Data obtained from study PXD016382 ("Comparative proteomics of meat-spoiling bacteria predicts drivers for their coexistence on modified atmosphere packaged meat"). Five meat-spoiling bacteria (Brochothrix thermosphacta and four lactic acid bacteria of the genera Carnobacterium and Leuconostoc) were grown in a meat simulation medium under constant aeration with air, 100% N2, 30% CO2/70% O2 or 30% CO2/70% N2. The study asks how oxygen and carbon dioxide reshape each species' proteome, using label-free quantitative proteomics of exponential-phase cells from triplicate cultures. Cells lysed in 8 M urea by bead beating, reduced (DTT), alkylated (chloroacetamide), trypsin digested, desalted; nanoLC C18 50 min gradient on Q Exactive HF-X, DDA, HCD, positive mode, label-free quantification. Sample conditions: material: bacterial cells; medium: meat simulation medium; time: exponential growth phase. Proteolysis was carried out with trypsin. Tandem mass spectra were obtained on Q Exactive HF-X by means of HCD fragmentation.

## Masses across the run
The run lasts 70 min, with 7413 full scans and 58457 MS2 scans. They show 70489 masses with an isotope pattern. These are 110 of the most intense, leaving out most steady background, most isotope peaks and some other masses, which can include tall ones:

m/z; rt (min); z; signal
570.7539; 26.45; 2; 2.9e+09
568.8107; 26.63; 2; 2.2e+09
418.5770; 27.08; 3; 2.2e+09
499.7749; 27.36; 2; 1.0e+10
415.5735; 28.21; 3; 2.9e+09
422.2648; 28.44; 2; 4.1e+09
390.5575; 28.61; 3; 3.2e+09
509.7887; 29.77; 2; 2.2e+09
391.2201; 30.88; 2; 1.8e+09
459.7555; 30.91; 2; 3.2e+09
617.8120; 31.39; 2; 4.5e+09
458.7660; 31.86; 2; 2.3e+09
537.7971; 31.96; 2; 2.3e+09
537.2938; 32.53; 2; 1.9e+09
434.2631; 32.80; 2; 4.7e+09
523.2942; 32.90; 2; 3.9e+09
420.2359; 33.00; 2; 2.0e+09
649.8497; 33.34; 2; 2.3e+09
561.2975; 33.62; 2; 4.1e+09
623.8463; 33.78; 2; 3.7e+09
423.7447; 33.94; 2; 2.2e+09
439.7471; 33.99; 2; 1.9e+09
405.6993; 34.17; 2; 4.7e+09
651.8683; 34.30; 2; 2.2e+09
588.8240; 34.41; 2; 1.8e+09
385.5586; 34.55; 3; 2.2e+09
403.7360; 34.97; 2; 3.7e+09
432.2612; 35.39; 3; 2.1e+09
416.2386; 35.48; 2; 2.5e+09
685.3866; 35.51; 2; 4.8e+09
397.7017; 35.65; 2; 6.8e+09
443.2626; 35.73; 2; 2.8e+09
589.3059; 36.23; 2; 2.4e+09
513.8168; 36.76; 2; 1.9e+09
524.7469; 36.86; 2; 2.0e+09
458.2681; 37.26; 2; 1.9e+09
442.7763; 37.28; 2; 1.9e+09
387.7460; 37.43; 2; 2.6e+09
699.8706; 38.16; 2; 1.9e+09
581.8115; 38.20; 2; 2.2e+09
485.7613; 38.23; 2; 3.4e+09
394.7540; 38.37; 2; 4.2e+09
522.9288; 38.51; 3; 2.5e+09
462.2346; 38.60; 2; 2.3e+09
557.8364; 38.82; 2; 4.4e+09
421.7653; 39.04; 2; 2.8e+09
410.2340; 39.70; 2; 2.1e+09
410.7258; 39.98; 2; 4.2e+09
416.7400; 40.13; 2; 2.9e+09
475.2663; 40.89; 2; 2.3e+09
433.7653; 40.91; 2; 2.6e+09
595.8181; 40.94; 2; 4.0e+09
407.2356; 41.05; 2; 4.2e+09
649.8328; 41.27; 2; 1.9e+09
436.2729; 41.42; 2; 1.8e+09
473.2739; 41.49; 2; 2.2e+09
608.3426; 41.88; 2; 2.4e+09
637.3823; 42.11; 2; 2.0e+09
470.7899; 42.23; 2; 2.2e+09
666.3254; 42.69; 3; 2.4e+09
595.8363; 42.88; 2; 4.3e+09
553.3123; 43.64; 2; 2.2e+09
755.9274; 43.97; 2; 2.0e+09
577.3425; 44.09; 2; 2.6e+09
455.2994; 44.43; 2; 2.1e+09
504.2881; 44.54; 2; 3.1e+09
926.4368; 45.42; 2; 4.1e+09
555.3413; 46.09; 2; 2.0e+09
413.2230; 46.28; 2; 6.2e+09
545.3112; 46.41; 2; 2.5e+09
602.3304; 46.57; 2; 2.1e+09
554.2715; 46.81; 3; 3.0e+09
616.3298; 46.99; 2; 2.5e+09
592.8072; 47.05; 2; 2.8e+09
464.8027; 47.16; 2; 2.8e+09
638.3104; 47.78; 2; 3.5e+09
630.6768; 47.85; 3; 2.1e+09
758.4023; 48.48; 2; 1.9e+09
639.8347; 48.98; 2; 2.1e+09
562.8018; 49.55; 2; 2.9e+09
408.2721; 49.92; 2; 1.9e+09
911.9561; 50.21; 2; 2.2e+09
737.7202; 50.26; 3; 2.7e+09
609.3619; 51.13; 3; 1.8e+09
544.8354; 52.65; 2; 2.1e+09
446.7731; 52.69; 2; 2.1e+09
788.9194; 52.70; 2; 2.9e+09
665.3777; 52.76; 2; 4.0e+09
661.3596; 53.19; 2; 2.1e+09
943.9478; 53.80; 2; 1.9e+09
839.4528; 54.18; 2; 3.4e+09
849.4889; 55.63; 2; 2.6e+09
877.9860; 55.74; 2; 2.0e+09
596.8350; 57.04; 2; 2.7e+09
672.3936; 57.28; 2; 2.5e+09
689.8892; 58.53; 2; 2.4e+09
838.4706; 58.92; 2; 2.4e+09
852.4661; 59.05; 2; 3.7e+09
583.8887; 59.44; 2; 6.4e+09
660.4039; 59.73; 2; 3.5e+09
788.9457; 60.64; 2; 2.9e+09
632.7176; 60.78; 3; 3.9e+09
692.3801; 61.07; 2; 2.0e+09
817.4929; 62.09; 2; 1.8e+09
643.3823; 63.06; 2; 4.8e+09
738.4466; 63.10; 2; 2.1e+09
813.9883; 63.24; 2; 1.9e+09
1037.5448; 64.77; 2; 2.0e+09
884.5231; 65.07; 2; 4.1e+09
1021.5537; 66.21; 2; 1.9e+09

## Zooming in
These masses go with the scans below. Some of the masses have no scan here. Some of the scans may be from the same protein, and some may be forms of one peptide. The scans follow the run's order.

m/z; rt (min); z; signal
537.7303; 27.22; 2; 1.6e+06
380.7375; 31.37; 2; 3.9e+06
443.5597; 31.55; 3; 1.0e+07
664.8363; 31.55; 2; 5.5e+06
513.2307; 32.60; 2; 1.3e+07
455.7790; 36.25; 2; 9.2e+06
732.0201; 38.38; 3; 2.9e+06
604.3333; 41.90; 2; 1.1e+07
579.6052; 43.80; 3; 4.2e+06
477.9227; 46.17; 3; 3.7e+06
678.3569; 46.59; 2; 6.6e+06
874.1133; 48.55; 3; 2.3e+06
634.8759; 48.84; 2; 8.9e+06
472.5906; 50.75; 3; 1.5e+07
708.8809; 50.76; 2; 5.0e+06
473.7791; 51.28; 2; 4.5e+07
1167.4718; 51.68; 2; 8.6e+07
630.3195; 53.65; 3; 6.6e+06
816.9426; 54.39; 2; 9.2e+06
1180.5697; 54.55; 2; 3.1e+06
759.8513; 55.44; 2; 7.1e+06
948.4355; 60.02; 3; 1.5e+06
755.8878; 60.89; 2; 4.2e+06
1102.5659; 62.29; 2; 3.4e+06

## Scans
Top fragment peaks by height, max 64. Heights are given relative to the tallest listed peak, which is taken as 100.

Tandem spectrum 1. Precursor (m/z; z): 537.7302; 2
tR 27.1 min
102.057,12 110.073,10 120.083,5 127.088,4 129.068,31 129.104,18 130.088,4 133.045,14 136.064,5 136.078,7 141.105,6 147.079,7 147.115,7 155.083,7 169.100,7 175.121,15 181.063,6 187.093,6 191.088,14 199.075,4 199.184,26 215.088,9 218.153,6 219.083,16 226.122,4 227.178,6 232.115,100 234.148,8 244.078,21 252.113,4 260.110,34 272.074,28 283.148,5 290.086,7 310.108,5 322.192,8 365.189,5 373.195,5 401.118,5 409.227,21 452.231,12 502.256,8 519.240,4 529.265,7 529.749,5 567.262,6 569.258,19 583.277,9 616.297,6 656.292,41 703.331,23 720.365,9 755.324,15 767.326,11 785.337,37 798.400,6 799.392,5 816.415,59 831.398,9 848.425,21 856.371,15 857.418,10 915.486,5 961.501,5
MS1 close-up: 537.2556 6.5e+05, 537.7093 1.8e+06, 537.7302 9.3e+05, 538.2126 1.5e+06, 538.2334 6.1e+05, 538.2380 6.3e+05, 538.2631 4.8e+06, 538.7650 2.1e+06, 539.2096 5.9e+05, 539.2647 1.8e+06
Interpreted peaks:
175.121 → y1
452.231 → y3
567.262 → y4
755.324 → y6
856.371 → y7
219.083 → b2
155.083 → b2-CH4SO
191.088 → a2
136.078 → imm. Y
Match: M(ox)ATGMDYNR 90%
Protein: DNA repair protein RadA (radA, A0A1D2KGY7)
Likely also present: C(cam)VLSNHMSK (2+), giving y1 147.115, y2 234.148, b2 260.110, y3 365.189, b3 373.195, y5 616.297, y6 703.331, y7 816.415, y8 915.486

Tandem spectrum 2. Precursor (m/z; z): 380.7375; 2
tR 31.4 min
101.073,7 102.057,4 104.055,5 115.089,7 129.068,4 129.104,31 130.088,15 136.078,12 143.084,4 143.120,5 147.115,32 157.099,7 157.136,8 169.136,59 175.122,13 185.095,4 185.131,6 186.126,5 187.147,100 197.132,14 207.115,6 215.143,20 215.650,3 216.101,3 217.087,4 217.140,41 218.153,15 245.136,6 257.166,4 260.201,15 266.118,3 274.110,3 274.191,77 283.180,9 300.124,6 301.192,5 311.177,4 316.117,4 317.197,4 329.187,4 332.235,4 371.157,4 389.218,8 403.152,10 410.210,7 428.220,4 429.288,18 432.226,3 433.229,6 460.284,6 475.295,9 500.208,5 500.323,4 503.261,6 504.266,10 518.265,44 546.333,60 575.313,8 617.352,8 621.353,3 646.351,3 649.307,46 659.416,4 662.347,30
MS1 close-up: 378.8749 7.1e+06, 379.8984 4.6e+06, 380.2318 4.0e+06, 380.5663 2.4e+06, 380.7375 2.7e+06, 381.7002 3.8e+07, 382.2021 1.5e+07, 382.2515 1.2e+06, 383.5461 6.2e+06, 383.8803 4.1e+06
Interpreted peaks:
147.115 → y1
218.153 → y2
475.295 → y5
546.333 → y6
659.416 → y7
215.143 → b2
129.104 → y1-H2O
130.088 → y1-NH3
197.132 → b2-H2O
187.147 → a2
216.101 → int(AGS)
329.187 → int(LAGS)
Match: TLAGSIAK 98%
Protein: GTP-binding protein (CNY62_11355, A0A1D2LCW5)

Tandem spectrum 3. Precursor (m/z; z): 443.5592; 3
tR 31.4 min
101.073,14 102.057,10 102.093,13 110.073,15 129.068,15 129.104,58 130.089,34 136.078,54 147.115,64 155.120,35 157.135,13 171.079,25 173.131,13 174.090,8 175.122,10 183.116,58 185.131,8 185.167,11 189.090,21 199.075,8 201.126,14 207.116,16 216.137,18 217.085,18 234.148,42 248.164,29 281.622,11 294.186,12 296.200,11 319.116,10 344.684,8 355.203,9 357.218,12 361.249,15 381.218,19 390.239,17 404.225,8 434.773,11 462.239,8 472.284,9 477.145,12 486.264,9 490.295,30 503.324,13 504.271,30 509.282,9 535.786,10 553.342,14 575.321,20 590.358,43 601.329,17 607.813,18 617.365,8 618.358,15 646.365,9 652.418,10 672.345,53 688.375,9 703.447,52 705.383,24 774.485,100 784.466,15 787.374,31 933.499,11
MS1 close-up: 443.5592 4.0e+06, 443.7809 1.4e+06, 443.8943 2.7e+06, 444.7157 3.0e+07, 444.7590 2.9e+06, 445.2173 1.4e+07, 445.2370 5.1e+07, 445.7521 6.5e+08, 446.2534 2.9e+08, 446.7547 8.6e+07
Interpreted peaks:
147.115 → y1
248.164 → y2
361.249 → y3
490.295 → y4
618.358 → y5
705.383 → y6
933.499 → y8
535.786 → y9²⁺
607.813 → y11²⁺
129.104 → y1-H2O
130.089 → y1-NH3
472.284 → y4-H2O
601.329 → y5-NH3
344.684 → y6-NH3²⁺
174.090 → a2
101.073 → imm. Q
102.057 → imm. E
110.073 → imm. H
Match: NSGHDISQELTK 99%
Protein: Uncharacterized protein (CNY62_12190, A0A1D2L3V5)

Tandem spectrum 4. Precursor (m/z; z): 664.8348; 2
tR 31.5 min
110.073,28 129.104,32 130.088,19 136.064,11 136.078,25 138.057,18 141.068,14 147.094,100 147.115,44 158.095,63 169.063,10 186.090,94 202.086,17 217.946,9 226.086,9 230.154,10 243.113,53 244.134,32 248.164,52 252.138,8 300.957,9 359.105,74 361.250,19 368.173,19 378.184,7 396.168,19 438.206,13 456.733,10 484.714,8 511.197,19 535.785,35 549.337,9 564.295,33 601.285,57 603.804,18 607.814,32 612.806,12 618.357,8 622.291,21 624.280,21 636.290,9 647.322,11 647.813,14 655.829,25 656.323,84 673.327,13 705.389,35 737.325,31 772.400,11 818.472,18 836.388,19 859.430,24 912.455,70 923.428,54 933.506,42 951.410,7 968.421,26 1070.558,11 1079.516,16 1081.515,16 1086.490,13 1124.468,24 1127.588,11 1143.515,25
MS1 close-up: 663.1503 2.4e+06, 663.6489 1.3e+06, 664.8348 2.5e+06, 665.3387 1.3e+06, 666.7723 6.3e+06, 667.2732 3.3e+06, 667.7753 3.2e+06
The same neutral mass as scan 3, at another charge and at about the same time. Shared peaks include scan 3's y1, y2, y3, y5, y6, y8, y9²⁺ and y11²⁺.
Interpreted peaks:
147.115 → y1
248.164 → y2
361.250 → y3
618.357 → y5
705.389 → y6
818.472 → y7
933.506 → y8
1070.558 → y9
535.785 → y9²⁺
1127.588 → y10
564.295 → y10²⁺
607.814 → y11²⁺
202.086 → b2
396.168 → b4
511.197 → b5
624.280 → b6
968.421 → b9
484.714 → b9²⁺
1081.515 → b10
129.104 → y1-H2O
130.088 → y1-NH3
230.154 → y2-H2O
368.173 → a4
655.829 → precursor-H2O²⁺
656.323 → precursor-NH3²⁺
110.073 → imm. H
Match: NSGHDISQELTK 99%
Protein: Uncharacterized protein (CNY62_12190, A0A1D2L3V5)
Likely also present: NAGYSVDGAM(ox)AEK (2+), giving b2 186.090, b3 243.113, y6 622.291, y7 737.325, y8 836.388, y9 923.428, y10 1086.490, y11 1143.515

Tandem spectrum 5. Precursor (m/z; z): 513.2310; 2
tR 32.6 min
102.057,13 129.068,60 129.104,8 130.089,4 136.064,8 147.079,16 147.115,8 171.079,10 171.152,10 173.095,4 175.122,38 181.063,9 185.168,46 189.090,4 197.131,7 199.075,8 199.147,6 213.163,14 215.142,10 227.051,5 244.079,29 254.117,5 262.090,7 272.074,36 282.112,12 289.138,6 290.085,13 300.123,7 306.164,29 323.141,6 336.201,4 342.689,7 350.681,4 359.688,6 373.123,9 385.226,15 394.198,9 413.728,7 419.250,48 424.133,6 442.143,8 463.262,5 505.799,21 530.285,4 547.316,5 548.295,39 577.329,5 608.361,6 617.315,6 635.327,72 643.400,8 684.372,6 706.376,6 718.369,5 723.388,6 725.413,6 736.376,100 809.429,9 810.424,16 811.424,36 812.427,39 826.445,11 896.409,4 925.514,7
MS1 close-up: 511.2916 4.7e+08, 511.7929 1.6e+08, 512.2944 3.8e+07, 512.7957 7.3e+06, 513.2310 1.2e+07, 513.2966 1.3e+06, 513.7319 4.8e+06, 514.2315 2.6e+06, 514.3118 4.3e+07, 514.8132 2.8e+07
Interpreted peaks:
175.122 → y1
306.164 → y2
419.250 → y3
548.295 → y4
635.327 → y5
736.376 → y6
896.409 → y7
290.085 → b2
289.138 → y2-NH3
530.285 → y4-H2O
617.315 → y5-H2O
718.369 → y6-H2O
359.688 → y6-H2O²⁺
272.074 → b2-H2O
373.123 → b3-H2O
102.057 → a1
262.090 → a2
171.079 → int(TS-H2O)
189.090 → int(TS)
Match: EC(cam)TSELMR 99%
Protein: DNA repair protein RadA (radA, A0A1D2KGY7)

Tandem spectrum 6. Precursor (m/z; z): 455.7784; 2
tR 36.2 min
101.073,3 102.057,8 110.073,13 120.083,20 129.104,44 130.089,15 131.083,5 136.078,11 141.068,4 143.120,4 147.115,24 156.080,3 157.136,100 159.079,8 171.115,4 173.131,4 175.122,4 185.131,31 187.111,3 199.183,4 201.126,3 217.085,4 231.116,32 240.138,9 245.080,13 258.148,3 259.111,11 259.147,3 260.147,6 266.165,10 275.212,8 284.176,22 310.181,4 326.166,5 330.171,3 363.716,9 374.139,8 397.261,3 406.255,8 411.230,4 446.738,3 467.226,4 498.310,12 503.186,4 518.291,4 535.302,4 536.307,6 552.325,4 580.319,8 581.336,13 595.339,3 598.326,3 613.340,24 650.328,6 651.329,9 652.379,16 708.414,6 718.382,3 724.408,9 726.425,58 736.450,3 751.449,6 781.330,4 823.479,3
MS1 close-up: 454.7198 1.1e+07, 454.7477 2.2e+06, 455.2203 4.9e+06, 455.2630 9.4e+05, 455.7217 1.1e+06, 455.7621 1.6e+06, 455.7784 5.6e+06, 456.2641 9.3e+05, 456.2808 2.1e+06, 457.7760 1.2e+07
Interpreted peaks:
147.115 → y1
284.176 → y2
397.261 → y3
498.310 → y4
613.340 → y5
726.425 → y6
363.716 → y6²⁺
185.131 → b2
129.104 → y1-H2O
130.089 → y1-NH3
266.165 → y2-H2O
708.414 → y6-H2O
157.136 → a2
217.085 → int(DT)
330.171 → int(LDT)
110.073 → imm. H
Match: AILDTIHK 99%
Protein: GDSL family lipase (CNY62_10920, A0A1D2LG77)
Likely also present: GTVAGITYK (2+), giving b2 159.079, b3 258.148, y2 310.181, y3 411.230, y5 581.336, y6 652.379, y7 751.449

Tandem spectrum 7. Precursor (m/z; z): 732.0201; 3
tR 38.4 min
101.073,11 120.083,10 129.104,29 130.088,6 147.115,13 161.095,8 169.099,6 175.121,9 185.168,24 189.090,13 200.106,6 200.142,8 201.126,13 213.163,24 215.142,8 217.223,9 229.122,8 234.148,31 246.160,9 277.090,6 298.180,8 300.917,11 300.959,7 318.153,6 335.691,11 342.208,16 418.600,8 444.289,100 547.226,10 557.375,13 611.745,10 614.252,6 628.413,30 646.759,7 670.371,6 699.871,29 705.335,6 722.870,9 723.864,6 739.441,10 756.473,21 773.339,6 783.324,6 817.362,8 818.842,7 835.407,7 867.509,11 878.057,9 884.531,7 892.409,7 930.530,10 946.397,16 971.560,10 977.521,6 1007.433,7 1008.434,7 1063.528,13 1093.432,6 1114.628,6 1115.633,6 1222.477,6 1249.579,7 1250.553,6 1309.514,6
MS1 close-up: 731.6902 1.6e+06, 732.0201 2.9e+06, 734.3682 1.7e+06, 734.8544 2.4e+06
Interpreted peaks:
147.115 → y1
234.148 → y2
444.289 → y4
557.375 → y5
628.413 → y6
756.473 → y7
884.531 → y8
971.560 → y9
189.090 → b2
817.362 → b7
946.397 → b8
1093.432 → b9
547.226 → b9²⁺
1222.477 → b10
611.745 → b10²⁺
1309.514 → b11
783.324 → b13²⁺
818.842 → b14²⁺
129.104 → y1-H2O
130.088 → y1-NH3
739.441 → y7-NH3
867.509 → y8-NH3
318.153 → b3-H2O
646.759 → b11-NH3²⁺
161.095 → a2
200.106 → int(QA)
201.126 → int(LS)
277.090 → int(EM(ox))
298.180 → int(PLS)
101.073 → imm. Q
120.083 → imm. F
Match: TSFNHTEEM(ox)ESQQALPLSK with an M+1 precursor 99%
Protein: DNA repair protein RadA (radA, A0A1D2KGY7)

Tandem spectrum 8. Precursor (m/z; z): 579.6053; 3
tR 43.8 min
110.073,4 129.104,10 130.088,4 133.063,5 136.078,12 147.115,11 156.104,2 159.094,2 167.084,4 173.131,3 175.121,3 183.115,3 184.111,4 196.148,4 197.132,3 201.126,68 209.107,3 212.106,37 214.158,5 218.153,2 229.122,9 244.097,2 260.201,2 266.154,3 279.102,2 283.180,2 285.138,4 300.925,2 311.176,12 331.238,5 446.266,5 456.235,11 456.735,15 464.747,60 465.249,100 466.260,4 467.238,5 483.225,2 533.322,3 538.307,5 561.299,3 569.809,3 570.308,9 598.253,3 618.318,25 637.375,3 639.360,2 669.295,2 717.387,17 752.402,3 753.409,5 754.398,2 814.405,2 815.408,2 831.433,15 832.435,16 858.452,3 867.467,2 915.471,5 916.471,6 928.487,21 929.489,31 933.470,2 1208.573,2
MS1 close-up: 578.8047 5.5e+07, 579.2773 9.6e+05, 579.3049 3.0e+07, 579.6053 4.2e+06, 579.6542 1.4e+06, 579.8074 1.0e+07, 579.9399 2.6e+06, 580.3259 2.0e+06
Interpreted peaks:
147.115 → y1
218.153 → y2
533.322 → y5
753.409 → y7
1208.573 → y11
244.097 → b2
129.104 → y1-H2O
130.088 → y1-NH3
201.126 → y2-NH3
110.073 → imm. H
136.078 → imm. Y
Match: DQFHPNDEGYALMAK with an M+1 precursor 75%
Protein: GDSL family lipase (CNY62_10920, A0A1D2LG77), if the peptide is right

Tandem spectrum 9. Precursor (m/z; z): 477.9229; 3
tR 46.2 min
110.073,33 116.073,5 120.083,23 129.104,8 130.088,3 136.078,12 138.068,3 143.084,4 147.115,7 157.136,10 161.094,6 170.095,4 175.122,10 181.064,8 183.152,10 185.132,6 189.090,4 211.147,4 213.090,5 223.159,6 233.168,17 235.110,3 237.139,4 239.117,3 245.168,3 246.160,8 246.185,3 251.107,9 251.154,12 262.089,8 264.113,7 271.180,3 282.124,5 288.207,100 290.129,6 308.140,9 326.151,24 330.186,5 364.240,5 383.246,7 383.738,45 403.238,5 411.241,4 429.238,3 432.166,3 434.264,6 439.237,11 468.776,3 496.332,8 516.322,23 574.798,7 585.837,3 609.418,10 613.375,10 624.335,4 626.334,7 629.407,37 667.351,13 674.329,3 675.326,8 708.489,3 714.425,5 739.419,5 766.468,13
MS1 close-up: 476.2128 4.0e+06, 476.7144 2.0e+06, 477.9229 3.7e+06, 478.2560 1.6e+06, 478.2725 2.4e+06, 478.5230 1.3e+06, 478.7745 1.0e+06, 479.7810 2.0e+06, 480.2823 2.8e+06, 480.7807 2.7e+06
Interpreted peaks:
147.115 → y1
246.185 → y2
383.246 → y3
496.332 → y4
609.418 → y5
708.489 → y6
585.837 → y10²⁺
262.089 → b2
129.104 → y1-H2O
130.088 → y1-NH3
110.073 → imm. H
136.078 → imm. Y
Match: NM(ox)PDYSVLIHVK 90%
Protein: acylphosphatase (acyP, A0A1D2LZE8)

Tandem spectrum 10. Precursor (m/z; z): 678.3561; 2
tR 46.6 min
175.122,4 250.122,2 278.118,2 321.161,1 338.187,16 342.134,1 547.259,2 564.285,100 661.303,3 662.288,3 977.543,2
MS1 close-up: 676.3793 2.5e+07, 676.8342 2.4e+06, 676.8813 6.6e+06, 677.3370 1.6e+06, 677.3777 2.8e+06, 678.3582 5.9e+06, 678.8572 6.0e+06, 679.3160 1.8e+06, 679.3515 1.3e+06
Interpreted peaks:
977.543 → y9
278.118 → b2
547.259 → b5
250.122 → a2
Match: NYTPAEIGYSLK 90%
Protein: Histidinol-phosphatase (CNY62_10900, A0A1D2L3L4)

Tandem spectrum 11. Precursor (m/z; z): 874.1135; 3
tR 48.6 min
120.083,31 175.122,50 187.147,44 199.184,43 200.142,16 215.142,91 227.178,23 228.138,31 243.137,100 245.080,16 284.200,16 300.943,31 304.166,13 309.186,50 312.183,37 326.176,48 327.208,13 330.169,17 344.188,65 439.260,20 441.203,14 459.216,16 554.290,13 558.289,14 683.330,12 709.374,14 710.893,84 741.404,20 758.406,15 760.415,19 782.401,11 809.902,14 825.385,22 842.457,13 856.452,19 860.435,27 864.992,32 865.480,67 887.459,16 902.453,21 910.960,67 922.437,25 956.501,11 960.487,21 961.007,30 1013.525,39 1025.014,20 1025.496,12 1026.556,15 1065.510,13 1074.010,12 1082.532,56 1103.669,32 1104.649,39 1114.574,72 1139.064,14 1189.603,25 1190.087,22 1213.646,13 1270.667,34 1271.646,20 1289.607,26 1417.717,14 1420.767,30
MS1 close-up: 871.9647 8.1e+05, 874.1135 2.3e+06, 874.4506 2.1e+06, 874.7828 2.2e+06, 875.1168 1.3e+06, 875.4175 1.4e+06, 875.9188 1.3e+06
Interpreted peaks:
175.122 → y1
312.183 → y2
741.404 → y6
842.457 → y7
956.501 → y8
1013.525 → y9
1114.574 → y10
1213.646 → y11
1270.667 → y12
1417.717 → y13
709.374 → y13²⁺
809.902 → y15²⁺
860.435 → y16²⁺
910.960 → y17²⁺
960.487 → y18²⁺
1025.014 → y19²⁺
1082.532 → y20²⁺
1139.064 → y21²⁺
1189.603 → y22²⁺
243.137 → b2
344.188 → b3
902.453 → y17-NH3²⁺
1074.010 → y20-NH3²⁺
326.176 → b3-H2O
439.260 → b4-H2O
554.290 → b5-H2O
683.330 → b6-H2O
782.401 → b7-H2O
215.142 → a2
245.080 → int(DE)
330.169 → int(TID)
459.216 → int(ETID)
120.083 → imm. F
Match: LETIDEVTTSNFGVTGNTSTQIHR 99%
Protein: GDSL family lipase (CNY62_10920, A0A1D2LG77)

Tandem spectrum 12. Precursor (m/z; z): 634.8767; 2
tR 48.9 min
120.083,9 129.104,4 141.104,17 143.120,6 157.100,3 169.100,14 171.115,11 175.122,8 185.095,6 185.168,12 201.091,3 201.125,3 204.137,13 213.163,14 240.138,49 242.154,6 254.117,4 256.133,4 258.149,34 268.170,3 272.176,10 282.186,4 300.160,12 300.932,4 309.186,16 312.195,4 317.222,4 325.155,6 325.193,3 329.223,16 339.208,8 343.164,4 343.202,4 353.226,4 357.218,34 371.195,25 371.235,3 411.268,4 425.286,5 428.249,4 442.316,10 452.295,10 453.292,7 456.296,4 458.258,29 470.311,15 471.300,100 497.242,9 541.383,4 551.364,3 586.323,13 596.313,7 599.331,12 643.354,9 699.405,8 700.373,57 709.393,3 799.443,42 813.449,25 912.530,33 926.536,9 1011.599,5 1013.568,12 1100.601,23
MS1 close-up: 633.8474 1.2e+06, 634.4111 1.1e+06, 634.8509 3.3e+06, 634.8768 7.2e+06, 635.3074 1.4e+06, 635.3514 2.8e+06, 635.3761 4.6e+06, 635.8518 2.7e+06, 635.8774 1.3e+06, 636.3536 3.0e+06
Interpreted peaks:
204.137 → y2
317.222 → y3
471.300 → y5
586.323 → y6
643.354 → y7
700.373 → y8
799.443 → y9
912.530 → y10
1011.599 → y11
258.149 → b3
357.218 → b4
129.104 → y1-H2O
240.138 → b3-H2O
339.208 → b4-H2O
452.295 → b5-H2O
551.364 → b6-H2O
329.223 → a4
143.120 → int(GI-CO)
157.100 → int(VG)
171.115 → int(GI)
185.168 → int(LV-CO)
201.125 → int(SL)
213.163 → int(LV)
268.170 → int(PGI)
325.193 → int(PGIG)
Match: GSLVLVGGDPGIGK 99%
Protein: DNA repair protein RadA (radA, A0A1D2KGY7)

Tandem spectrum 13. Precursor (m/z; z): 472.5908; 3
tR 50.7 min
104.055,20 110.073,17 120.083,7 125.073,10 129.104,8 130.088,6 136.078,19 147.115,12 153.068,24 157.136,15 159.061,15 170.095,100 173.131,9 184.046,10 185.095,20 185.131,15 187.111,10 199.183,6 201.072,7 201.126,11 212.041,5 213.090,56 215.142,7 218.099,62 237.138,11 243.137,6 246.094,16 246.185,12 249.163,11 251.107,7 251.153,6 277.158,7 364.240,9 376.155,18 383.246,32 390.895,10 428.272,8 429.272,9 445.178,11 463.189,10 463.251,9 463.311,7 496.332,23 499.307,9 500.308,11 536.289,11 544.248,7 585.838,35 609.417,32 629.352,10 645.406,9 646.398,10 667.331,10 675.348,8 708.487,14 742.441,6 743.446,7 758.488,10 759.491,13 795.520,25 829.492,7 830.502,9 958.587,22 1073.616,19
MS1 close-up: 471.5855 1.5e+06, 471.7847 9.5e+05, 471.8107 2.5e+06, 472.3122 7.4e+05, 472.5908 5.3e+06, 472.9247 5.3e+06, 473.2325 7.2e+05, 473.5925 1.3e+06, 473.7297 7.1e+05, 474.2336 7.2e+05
Against scan 9, the neutral mass is about 16.00 Da lighter. Recurring here: that scan's y1, y2, y3, y4, y5, y6 and y10²⁺. Shifted by that mass: scan 9's b2 to 246.094.
Interpreted peaks:
147.115 → y1
246.185 → y2
383.246 → y3
496.332 → y4
609.417 → y5
708.487 → y6
795.520 → y7
958.587 → y8
1073.616 → y9
585.838 → y10²⁺
390.895 → y10³⁺
246.094 → b2
129.104 → y1-H2O
130.088 → y1-NH3
218.099 → a2
364.240 → int(LIH)
376.155 → int(PDY)
463.189 → int(PDYS)
463.311 → int(VLIH)
675.348 → int(PDYSVL)
104.055 → imm. M
110.073 → imm. H
136.078 → imm. Y
Match: NMPDYSVLIHVK 99%
Protein: acylphosphatase (acyP, A0A1D2LZE8)

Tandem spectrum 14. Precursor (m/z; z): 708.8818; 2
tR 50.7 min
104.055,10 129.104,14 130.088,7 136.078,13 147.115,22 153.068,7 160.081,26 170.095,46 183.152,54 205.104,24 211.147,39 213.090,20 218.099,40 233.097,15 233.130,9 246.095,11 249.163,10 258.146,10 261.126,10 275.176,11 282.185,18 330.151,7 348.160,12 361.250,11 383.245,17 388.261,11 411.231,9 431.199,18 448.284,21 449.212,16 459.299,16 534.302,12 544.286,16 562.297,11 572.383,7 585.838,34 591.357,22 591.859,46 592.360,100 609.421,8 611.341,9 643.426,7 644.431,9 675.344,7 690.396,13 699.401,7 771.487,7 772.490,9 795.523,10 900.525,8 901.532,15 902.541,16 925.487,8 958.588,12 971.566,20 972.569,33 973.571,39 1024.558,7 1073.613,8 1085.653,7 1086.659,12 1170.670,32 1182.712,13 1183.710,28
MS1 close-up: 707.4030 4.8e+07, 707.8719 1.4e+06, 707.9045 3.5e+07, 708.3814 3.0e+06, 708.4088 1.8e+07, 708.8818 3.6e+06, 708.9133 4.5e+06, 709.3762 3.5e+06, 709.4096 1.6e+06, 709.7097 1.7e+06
Interpreted peaks:
147.115 → y1
383.245 → y3
609.421 → y5
795.523 → y7
958.588 → y8
1073.613 → y9
1170.670 → y10
585.838 → y10²⁺
246.095 → b2
129.104 → y1-H2O
130.088 → y1-NH3
218.099 → a2
104.055 → imm. M
136.078 → imm. Y
Match: NMPDYSVLIHVK with an M+1 precursor 99%
Protein: acylphosphatase (acyP, A0A1D2LZE8)

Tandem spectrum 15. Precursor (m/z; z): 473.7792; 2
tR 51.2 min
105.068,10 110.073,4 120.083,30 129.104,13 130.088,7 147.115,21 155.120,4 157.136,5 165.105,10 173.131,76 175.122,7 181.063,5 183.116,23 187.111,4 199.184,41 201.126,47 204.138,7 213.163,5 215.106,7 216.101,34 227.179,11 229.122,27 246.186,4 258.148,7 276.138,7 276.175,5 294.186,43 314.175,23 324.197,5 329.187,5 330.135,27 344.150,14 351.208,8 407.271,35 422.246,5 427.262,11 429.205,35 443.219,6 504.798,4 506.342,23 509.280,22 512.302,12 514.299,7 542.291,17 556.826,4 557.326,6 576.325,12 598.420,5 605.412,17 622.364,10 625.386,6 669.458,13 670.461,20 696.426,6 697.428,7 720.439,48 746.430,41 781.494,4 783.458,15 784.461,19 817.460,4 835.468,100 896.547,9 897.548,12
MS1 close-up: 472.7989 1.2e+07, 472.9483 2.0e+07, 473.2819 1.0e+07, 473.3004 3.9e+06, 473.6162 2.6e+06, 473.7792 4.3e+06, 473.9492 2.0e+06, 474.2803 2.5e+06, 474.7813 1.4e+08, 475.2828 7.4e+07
Interpreted peaks:
147.115 → y1
246.186 → y2
576.325 → y5
746.430 → y7
201.126 → b2
258.148 → b3
129.104 → y1-H2O
130.088 → y1-NH3
183.116 → b2-H2O
173.131 → a2
Match: SLGLSGWVK 99%
Protein: acylphosphatase (acyP, A0A1D2LZE8)

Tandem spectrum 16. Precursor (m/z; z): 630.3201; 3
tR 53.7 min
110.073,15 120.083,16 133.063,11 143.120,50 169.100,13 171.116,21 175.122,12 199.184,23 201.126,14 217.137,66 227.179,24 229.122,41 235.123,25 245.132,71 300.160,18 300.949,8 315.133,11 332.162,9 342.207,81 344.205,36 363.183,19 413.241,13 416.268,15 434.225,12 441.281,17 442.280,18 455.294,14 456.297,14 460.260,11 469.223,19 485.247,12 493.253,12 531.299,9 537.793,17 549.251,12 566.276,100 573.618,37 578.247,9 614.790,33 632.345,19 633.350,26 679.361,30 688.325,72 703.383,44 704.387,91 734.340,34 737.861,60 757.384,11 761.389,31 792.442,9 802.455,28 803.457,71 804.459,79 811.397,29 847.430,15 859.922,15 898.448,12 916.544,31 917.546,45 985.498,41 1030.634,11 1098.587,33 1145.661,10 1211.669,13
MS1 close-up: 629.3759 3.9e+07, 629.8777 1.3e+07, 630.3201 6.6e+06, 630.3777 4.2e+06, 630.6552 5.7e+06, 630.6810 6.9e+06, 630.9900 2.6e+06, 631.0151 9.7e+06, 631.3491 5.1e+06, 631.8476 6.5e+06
Interpreted peaks:
175.122 → y1
460.260 → y4
761.389 → y7
898.448 → y8
485.247 → y9²⁺
614.790 → y12²⁺
688.325 → y13²⁺
737.861 → y14²⁺
811.397 → y15²⁺
859.922 → y16²⁺
573.618 → y16³⁺
171.116 → b2
143.120 → a2
110.073 → imm. H
120.083 → imm. F
Match: GIPFVFGSDAHSVDEVGR 99%
Protein: Histidinol-phosphatase (CNY62_10900, A0A1D2L3L4)
Likely also present: IDILVATDVAAR (2+), giving b2 229.122, b3 342.207, y4 416.268, b4 455.294, y5 531.299, y6 632.345, y7 703.383, y8 802.455

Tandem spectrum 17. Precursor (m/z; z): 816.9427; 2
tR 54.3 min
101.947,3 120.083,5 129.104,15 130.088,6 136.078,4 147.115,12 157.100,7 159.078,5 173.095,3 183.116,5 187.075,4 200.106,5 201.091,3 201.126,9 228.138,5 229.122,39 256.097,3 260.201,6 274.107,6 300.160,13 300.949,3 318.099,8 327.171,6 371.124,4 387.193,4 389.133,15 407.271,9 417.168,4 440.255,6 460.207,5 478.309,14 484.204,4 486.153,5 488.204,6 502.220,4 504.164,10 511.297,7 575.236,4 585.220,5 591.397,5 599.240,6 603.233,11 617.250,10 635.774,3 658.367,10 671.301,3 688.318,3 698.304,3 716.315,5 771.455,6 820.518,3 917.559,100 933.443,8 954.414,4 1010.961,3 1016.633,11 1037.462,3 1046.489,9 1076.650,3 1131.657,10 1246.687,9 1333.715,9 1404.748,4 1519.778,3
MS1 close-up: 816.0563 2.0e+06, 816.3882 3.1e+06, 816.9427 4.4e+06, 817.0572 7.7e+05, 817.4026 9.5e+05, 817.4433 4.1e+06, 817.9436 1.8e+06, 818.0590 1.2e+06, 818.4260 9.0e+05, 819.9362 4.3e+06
Interpreted peaks:
147.115 → y1
260.201 → y2
407.271 → y3
478.309 → y4
591.397 → y5
917.559 → y8
1016.633 → y9
1131.657 → y10
1246.687 → y11
1333.715 → y12
1404.748 → y13
1519.778 → y14
229.122 → b2
300.160 → b3
387.193 → b4
502.220 → b5
617.250 → b6
716.315 → b7
129.104 → y1-H2O
130.088 → y1-NH3
599.240 → b6-H2O
698.304 → b7-H2O
201.126 → a2
159.078 → int(AS)
187.075 → int(DA)
256.097 → int(DAS-H2O)
274.107 → int(DAS)
318.099 → int(SDD)
327.171 → int(PTQ)
389.133 → int(DASD)
417.168 → int(SDDV)
440.255 → int(PTQI)
511.297 → int(PTQIA)
658.367 → int(PTQIAF)
120.083 → imm. F
Match: IDASDDVPTQIAFIK 99%
Protein: GTP-binding protein (CNY62_11355, A0A1D2LCW5)

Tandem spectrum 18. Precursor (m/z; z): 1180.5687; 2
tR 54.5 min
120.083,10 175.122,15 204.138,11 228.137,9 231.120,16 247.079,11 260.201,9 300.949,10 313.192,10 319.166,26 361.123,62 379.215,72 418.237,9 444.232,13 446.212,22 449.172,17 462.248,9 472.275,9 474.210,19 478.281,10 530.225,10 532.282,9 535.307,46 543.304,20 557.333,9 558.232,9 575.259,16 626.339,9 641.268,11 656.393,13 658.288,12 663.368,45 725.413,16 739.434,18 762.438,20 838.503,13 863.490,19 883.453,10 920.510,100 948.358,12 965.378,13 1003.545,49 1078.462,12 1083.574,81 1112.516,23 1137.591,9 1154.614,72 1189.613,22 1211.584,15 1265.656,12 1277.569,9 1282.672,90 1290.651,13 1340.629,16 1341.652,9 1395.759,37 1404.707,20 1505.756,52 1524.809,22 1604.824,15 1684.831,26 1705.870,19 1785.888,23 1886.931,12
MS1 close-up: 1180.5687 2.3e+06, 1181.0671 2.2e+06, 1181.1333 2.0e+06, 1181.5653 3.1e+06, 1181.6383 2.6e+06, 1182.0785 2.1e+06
Interpreted peaks:
175.122 → y1
379.215 → y3
478.281 → y4
535.307 → y5
663.368 → y6
762.438 → y7
863.490 → y8
920.510 → y9
1083.574 → y10
1154.614 → y11
1282.672 → y12
1395.759 → y13
1524.809 → y14
1684.831 → y15
1785.888 → y16
1886.931 → y17
247.079 → b2
361.123 → b3
474.210 → b4
575.259 → b5
965.378 → b8
1078.462 → b9
1277.569 → b11
1137.591 → y11-NH3
1265.656 → y12-NH3
558.232 → b5-NH3
948.358 → b8-NH3
446.212 → a4
228.137 → int(NL)
313.192 → int(IQA)
120.083 → imm. F
Match: MDNLTTC(cam)EIQAYGTVQGVGFR 99%
Protein: acylphosphatase (acyP, A0A1D2LZE8)
Likely also present: VMLQALTVTNTGEPTTDETVLK (2+), giving b2 231.120, y2 260.201, b5 543.304, b6 656.393, y9 1003.545, y11 1189.613, y13 1404.707, y14 1505.756, y15 1604.824, y16 1705.870

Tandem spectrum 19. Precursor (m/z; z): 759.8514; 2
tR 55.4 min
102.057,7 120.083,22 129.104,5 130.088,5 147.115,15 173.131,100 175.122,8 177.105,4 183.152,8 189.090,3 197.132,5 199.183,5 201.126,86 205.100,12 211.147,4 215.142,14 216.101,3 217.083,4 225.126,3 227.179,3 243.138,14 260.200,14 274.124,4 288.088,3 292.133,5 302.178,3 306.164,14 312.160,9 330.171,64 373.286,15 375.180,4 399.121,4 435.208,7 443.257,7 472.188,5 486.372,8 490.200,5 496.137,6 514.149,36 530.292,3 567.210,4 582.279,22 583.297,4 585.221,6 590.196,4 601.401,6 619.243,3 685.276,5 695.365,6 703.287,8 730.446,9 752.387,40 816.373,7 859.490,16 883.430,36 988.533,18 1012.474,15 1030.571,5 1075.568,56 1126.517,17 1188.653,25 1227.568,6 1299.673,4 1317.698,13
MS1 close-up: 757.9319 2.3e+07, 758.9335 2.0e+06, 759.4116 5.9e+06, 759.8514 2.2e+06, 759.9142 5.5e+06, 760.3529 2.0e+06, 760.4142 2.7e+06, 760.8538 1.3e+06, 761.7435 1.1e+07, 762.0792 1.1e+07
Interpreted peaks:
175.122 → y1
306.164 → y2
435.208 → y3
582.279 → y4
695.365 → y5
752.387 → y6
883.430 → y7
1012.474 → y8
1126.517 → y9
1227.568 → y10
205.100 → b2
292.133 → b3
274.124 → b3-H2O
490.200 → b5-NH3
619.243 → b6-NH3
177.105 → a2
102.057 → imm. E
120.083 → imm. F
Match: FGSTNEMGIFEMR 99%
Protein: DNA repair protein RadA (radA, A0A1D2KGY7)
Likely also present: SLELSEEEDIILK (2+), giving y1 147.115, b2 201.126, y2 260.200, b3 330.171, y3 373.286, b4 443.257, y4 486.372, b5 530.292, y5 601.401, y6 730.446, y7 859.490, y8 988.533, y9 1075.568, y10 1188.653, y11 1317.698

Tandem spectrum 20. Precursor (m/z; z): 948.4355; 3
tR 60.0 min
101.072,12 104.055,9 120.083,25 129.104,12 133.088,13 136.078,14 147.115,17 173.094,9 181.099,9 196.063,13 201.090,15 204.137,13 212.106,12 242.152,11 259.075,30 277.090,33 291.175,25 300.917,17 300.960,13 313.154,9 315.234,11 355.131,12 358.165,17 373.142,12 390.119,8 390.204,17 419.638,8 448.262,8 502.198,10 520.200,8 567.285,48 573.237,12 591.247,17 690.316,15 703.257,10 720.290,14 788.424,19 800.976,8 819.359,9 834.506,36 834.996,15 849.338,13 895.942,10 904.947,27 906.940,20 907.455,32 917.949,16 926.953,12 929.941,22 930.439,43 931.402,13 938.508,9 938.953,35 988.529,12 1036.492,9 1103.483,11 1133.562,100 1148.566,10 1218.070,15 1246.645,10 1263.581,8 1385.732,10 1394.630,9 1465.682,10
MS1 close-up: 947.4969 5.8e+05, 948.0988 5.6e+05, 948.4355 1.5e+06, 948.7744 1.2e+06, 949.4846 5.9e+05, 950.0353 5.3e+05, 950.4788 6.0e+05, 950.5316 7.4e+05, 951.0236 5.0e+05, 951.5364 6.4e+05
Interpreted peaks:
147.115 → y1
788.424 → y6
1148.566 → y9
1263.581 → y10
1394.630 → y11
1465.682 → y12
1218.070 → y22²⁺
277.090 → b2
720.290 → b6
129.104 → y1-H2O
917.949 → y16-NH3²⁺
259.075 → b2-H2O
390.119 → b3-H2O
703.257 → b6-NH3
104.055 → imm. M
136.078 → imm. Y
Match: EM(ox)MPNTAAEIATTAMDMNDVEHYIK with an M+1 precursor 90%
Protein: Histidinol-phosphatase (CNY62_10900, A0A1D2L3L4)

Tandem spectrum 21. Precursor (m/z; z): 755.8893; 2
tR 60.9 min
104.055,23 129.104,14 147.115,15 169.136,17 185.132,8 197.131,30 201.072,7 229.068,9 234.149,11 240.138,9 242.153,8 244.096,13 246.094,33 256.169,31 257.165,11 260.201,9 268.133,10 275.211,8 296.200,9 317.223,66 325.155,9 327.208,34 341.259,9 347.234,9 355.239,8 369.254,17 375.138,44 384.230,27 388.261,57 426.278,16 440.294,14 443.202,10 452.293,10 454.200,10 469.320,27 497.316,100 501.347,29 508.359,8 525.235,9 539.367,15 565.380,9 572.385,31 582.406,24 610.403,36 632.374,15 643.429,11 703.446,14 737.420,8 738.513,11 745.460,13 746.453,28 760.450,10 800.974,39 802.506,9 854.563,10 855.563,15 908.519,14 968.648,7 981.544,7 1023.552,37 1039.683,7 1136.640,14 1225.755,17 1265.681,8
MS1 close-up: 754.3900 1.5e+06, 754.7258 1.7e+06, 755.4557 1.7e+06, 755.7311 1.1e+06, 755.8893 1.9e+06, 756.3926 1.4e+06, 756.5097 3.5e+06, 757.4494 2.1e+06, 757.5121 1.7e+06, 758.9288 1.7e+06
Interpreted peaks:
147.115 → y1
234.149 → y2
347.234 → y3
632.374 → y6
745.460 → y7
908.519 → y8
1023.552 → y9
1136.640 → y10
1265.681 → y11
246.094 → b2
375.138 → b3
129.104 → y1-H2O
229.068 → b2-NH3
104.055 → imm. M
Match: MNEIDYLADVISK 99%
Protein: Uncharacterized protein (CNY62_12190, A0A1D2L3V5)

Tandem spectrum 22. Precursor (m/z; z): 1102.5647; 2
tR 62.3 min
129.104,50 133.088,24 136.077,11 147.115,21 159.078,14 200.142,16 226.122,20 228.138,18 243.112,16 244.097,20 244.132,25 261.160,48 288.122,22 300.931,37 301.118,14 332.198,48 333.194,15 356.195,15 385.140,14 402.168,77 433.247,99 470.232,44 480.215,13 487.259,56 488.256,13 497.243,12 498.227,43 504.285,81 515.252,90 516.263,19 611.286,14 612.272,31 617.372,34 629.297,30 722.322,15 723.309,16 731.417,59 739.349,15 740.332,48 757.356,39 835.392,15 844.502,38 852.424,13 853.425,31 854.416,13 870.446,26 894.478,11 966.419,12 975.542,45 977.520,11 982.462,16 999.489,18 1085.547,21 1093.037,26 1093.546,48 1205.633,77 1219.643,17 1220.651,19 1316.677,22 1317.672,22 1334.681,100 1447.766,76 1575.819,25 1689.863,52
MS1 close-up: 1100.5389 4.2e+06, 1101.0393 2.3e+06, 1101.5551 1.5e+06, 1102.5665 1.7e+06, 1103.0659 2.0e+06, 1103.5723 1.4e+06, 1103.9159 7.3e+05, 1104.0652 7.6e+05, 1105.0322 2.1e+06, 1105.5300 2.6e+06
Interpreted peaks:
147.115 → y1
261.160 → y2
332.198 → y3
433.247 → y4
504.285 → y5
617.372 → y6
731.417 → y7
844.502 → y8
975.542 → y9
1205.633 → y11
1334.681 → y12
1447.766 → y13
1575.819 → y14
1689.863 → y15
159.078 → b2
288.122 → b3
402.168 → b4
515.252 → b5
629.297 → b6
757.356 → b7
870.446 → b8
999.489 → b9
129.104 → y1-H2O
244.132 → y2-NH3
487.259 → y5-NH3
1316.677 → y12-H2O
385.140 → b4-NH3
497.243 → b5-H2O
498.227 → b5-NH3
611.286 → b6-H2O
612.272 → b6-NH3
739.349 → b7-H2O
740.332 → b7-NH3
853.425 → b8-NH3
982.462 → b9-NH3
200.142 → int(NI-CO)
228.138 → int(NI)
243.112 → int(NQ)
244.097 → int(EN)
301.118 → int(GEN)
1317.672 → y12-H2O isotope
Match: TGENINQLETEMLNLATANK 99%
Protein: GTP-binding protein (CNY62_11355, A0A1D2LCW5)

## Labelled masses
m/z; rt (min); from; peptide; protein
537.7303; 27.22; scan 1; M(ox)ATGMDYNR; radA
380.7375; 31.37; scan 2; TLAGSIAK; GTP-binding protein (A0A1D2LCW5)
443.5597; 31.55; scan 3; NSGHDISQELTK; Uncharacterized protein (A0A1D2L3V5)
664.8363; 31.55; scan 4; NSGHDISQELTK; Uncharacterized protein (A0A1D2L3V5)
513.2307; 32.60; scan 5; EC(cam)TSELMR; radA
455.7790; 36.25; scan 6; AILDTIHK; GDSL family lipase (A0A1D2LG77)
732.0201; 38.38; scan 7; TSFNHTEEM(ox)ESQQALPLSK with an M+1 precursor; radA
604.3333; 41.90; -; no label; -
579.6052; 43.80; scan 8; DQFHPNDEGYALMAK with an M+1 precursor (uncertain); GDSL family lipase (A0A1D2LG77), if the peptide is right
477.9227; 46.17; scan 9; NM(ox)PDYSVLIHVK; acyP
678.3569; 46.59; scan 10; NYTPAEIGYSLK; Histidinol-phosphatase (A0A1D2L3L4)
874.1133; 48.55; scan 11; LETIDEVTTSNFGVTGNTSTQIHR; GDSL family lipase (A0A1D2LG77)
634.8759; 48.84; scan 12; GSLVLVGGDPGIGK; radA
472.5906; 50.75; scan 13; NMPDYSVLIHVK; acyP
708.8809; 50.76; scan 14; NMPDYSVLIHVK with an M+1 precursor; acyP
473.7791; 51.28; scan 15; SLGLSGWVK; acyP
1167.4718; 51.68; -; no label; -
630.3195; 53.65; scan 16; GIPFVFGSDAHSVDEVGR; Histidinol-phosphatase (A0A1D2L3L4)
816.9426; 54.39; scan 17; IDASDDVPTQIAFIK; GTP-binding protein (A0A1D2LCW5)
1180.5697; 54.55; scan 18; MDNLTTC(cam)EIQAYGTVQGVGFR; acyP
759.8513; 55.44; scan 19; FGSTNEMGIFEMR; radA
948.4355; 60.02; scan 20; EM(ox)MPNTAAEIATTAMDMNDVEHYIK with an M+1 precursor; Histidinol-phosphatase (A0A1D2L3L4)
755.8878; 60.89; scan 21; MNEIDYLADVISK; Uncharacterized protein (A0A1D2L3V5)
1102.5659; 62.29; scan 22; TGENINQLETEMLNLATANK; GTP-binding protein (A0A1D2LCW5)

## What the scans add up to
- Scans 1, 5, 7, 12 and 19: 5 peptides of DNA repair protein RadA (radA, A0A1D2KGY7). These scans cover residues 48-66, 93-106, 198-205, 260-272 and 328-336 of its 461 residues.
- Scans 2, 17 and 22: 3 peptides of GTP-binding protein (CNY62_11355, A0A1D2LCW5). These scans cover residues 139-153, 169-188 and 270-277 of its 337 residues.
- Scans 3, 4 and 21: 2 peptides of Uncharacterized protein (CNY62_12190, A0A1D2L3V5). These scans cover residues 1-13 and 76-87 of its 91 residues.
- Scans 6 and 11: 2 peptides of GDSL family lipase (CNY62_10920, A0A1D2LG77). These scans cover residues 69-92 and 148-155 of its 245 residues. Scan 8 may belong here too.
- Scans 9, 13, 14, 15 and 18: 3 peptides of acylphosphatase (acyP, A0A1D2LZE8). These scans cover residues 1-21 and 30-50 of its 94 residues.
- Scans 10, 16 and 20: 3 peptides of Histidinol-phosphatase (CNY62_10900, A0A1D2L3L4). These scans cover residues 49-73, 191-202 and 250-267 of its 277 residues.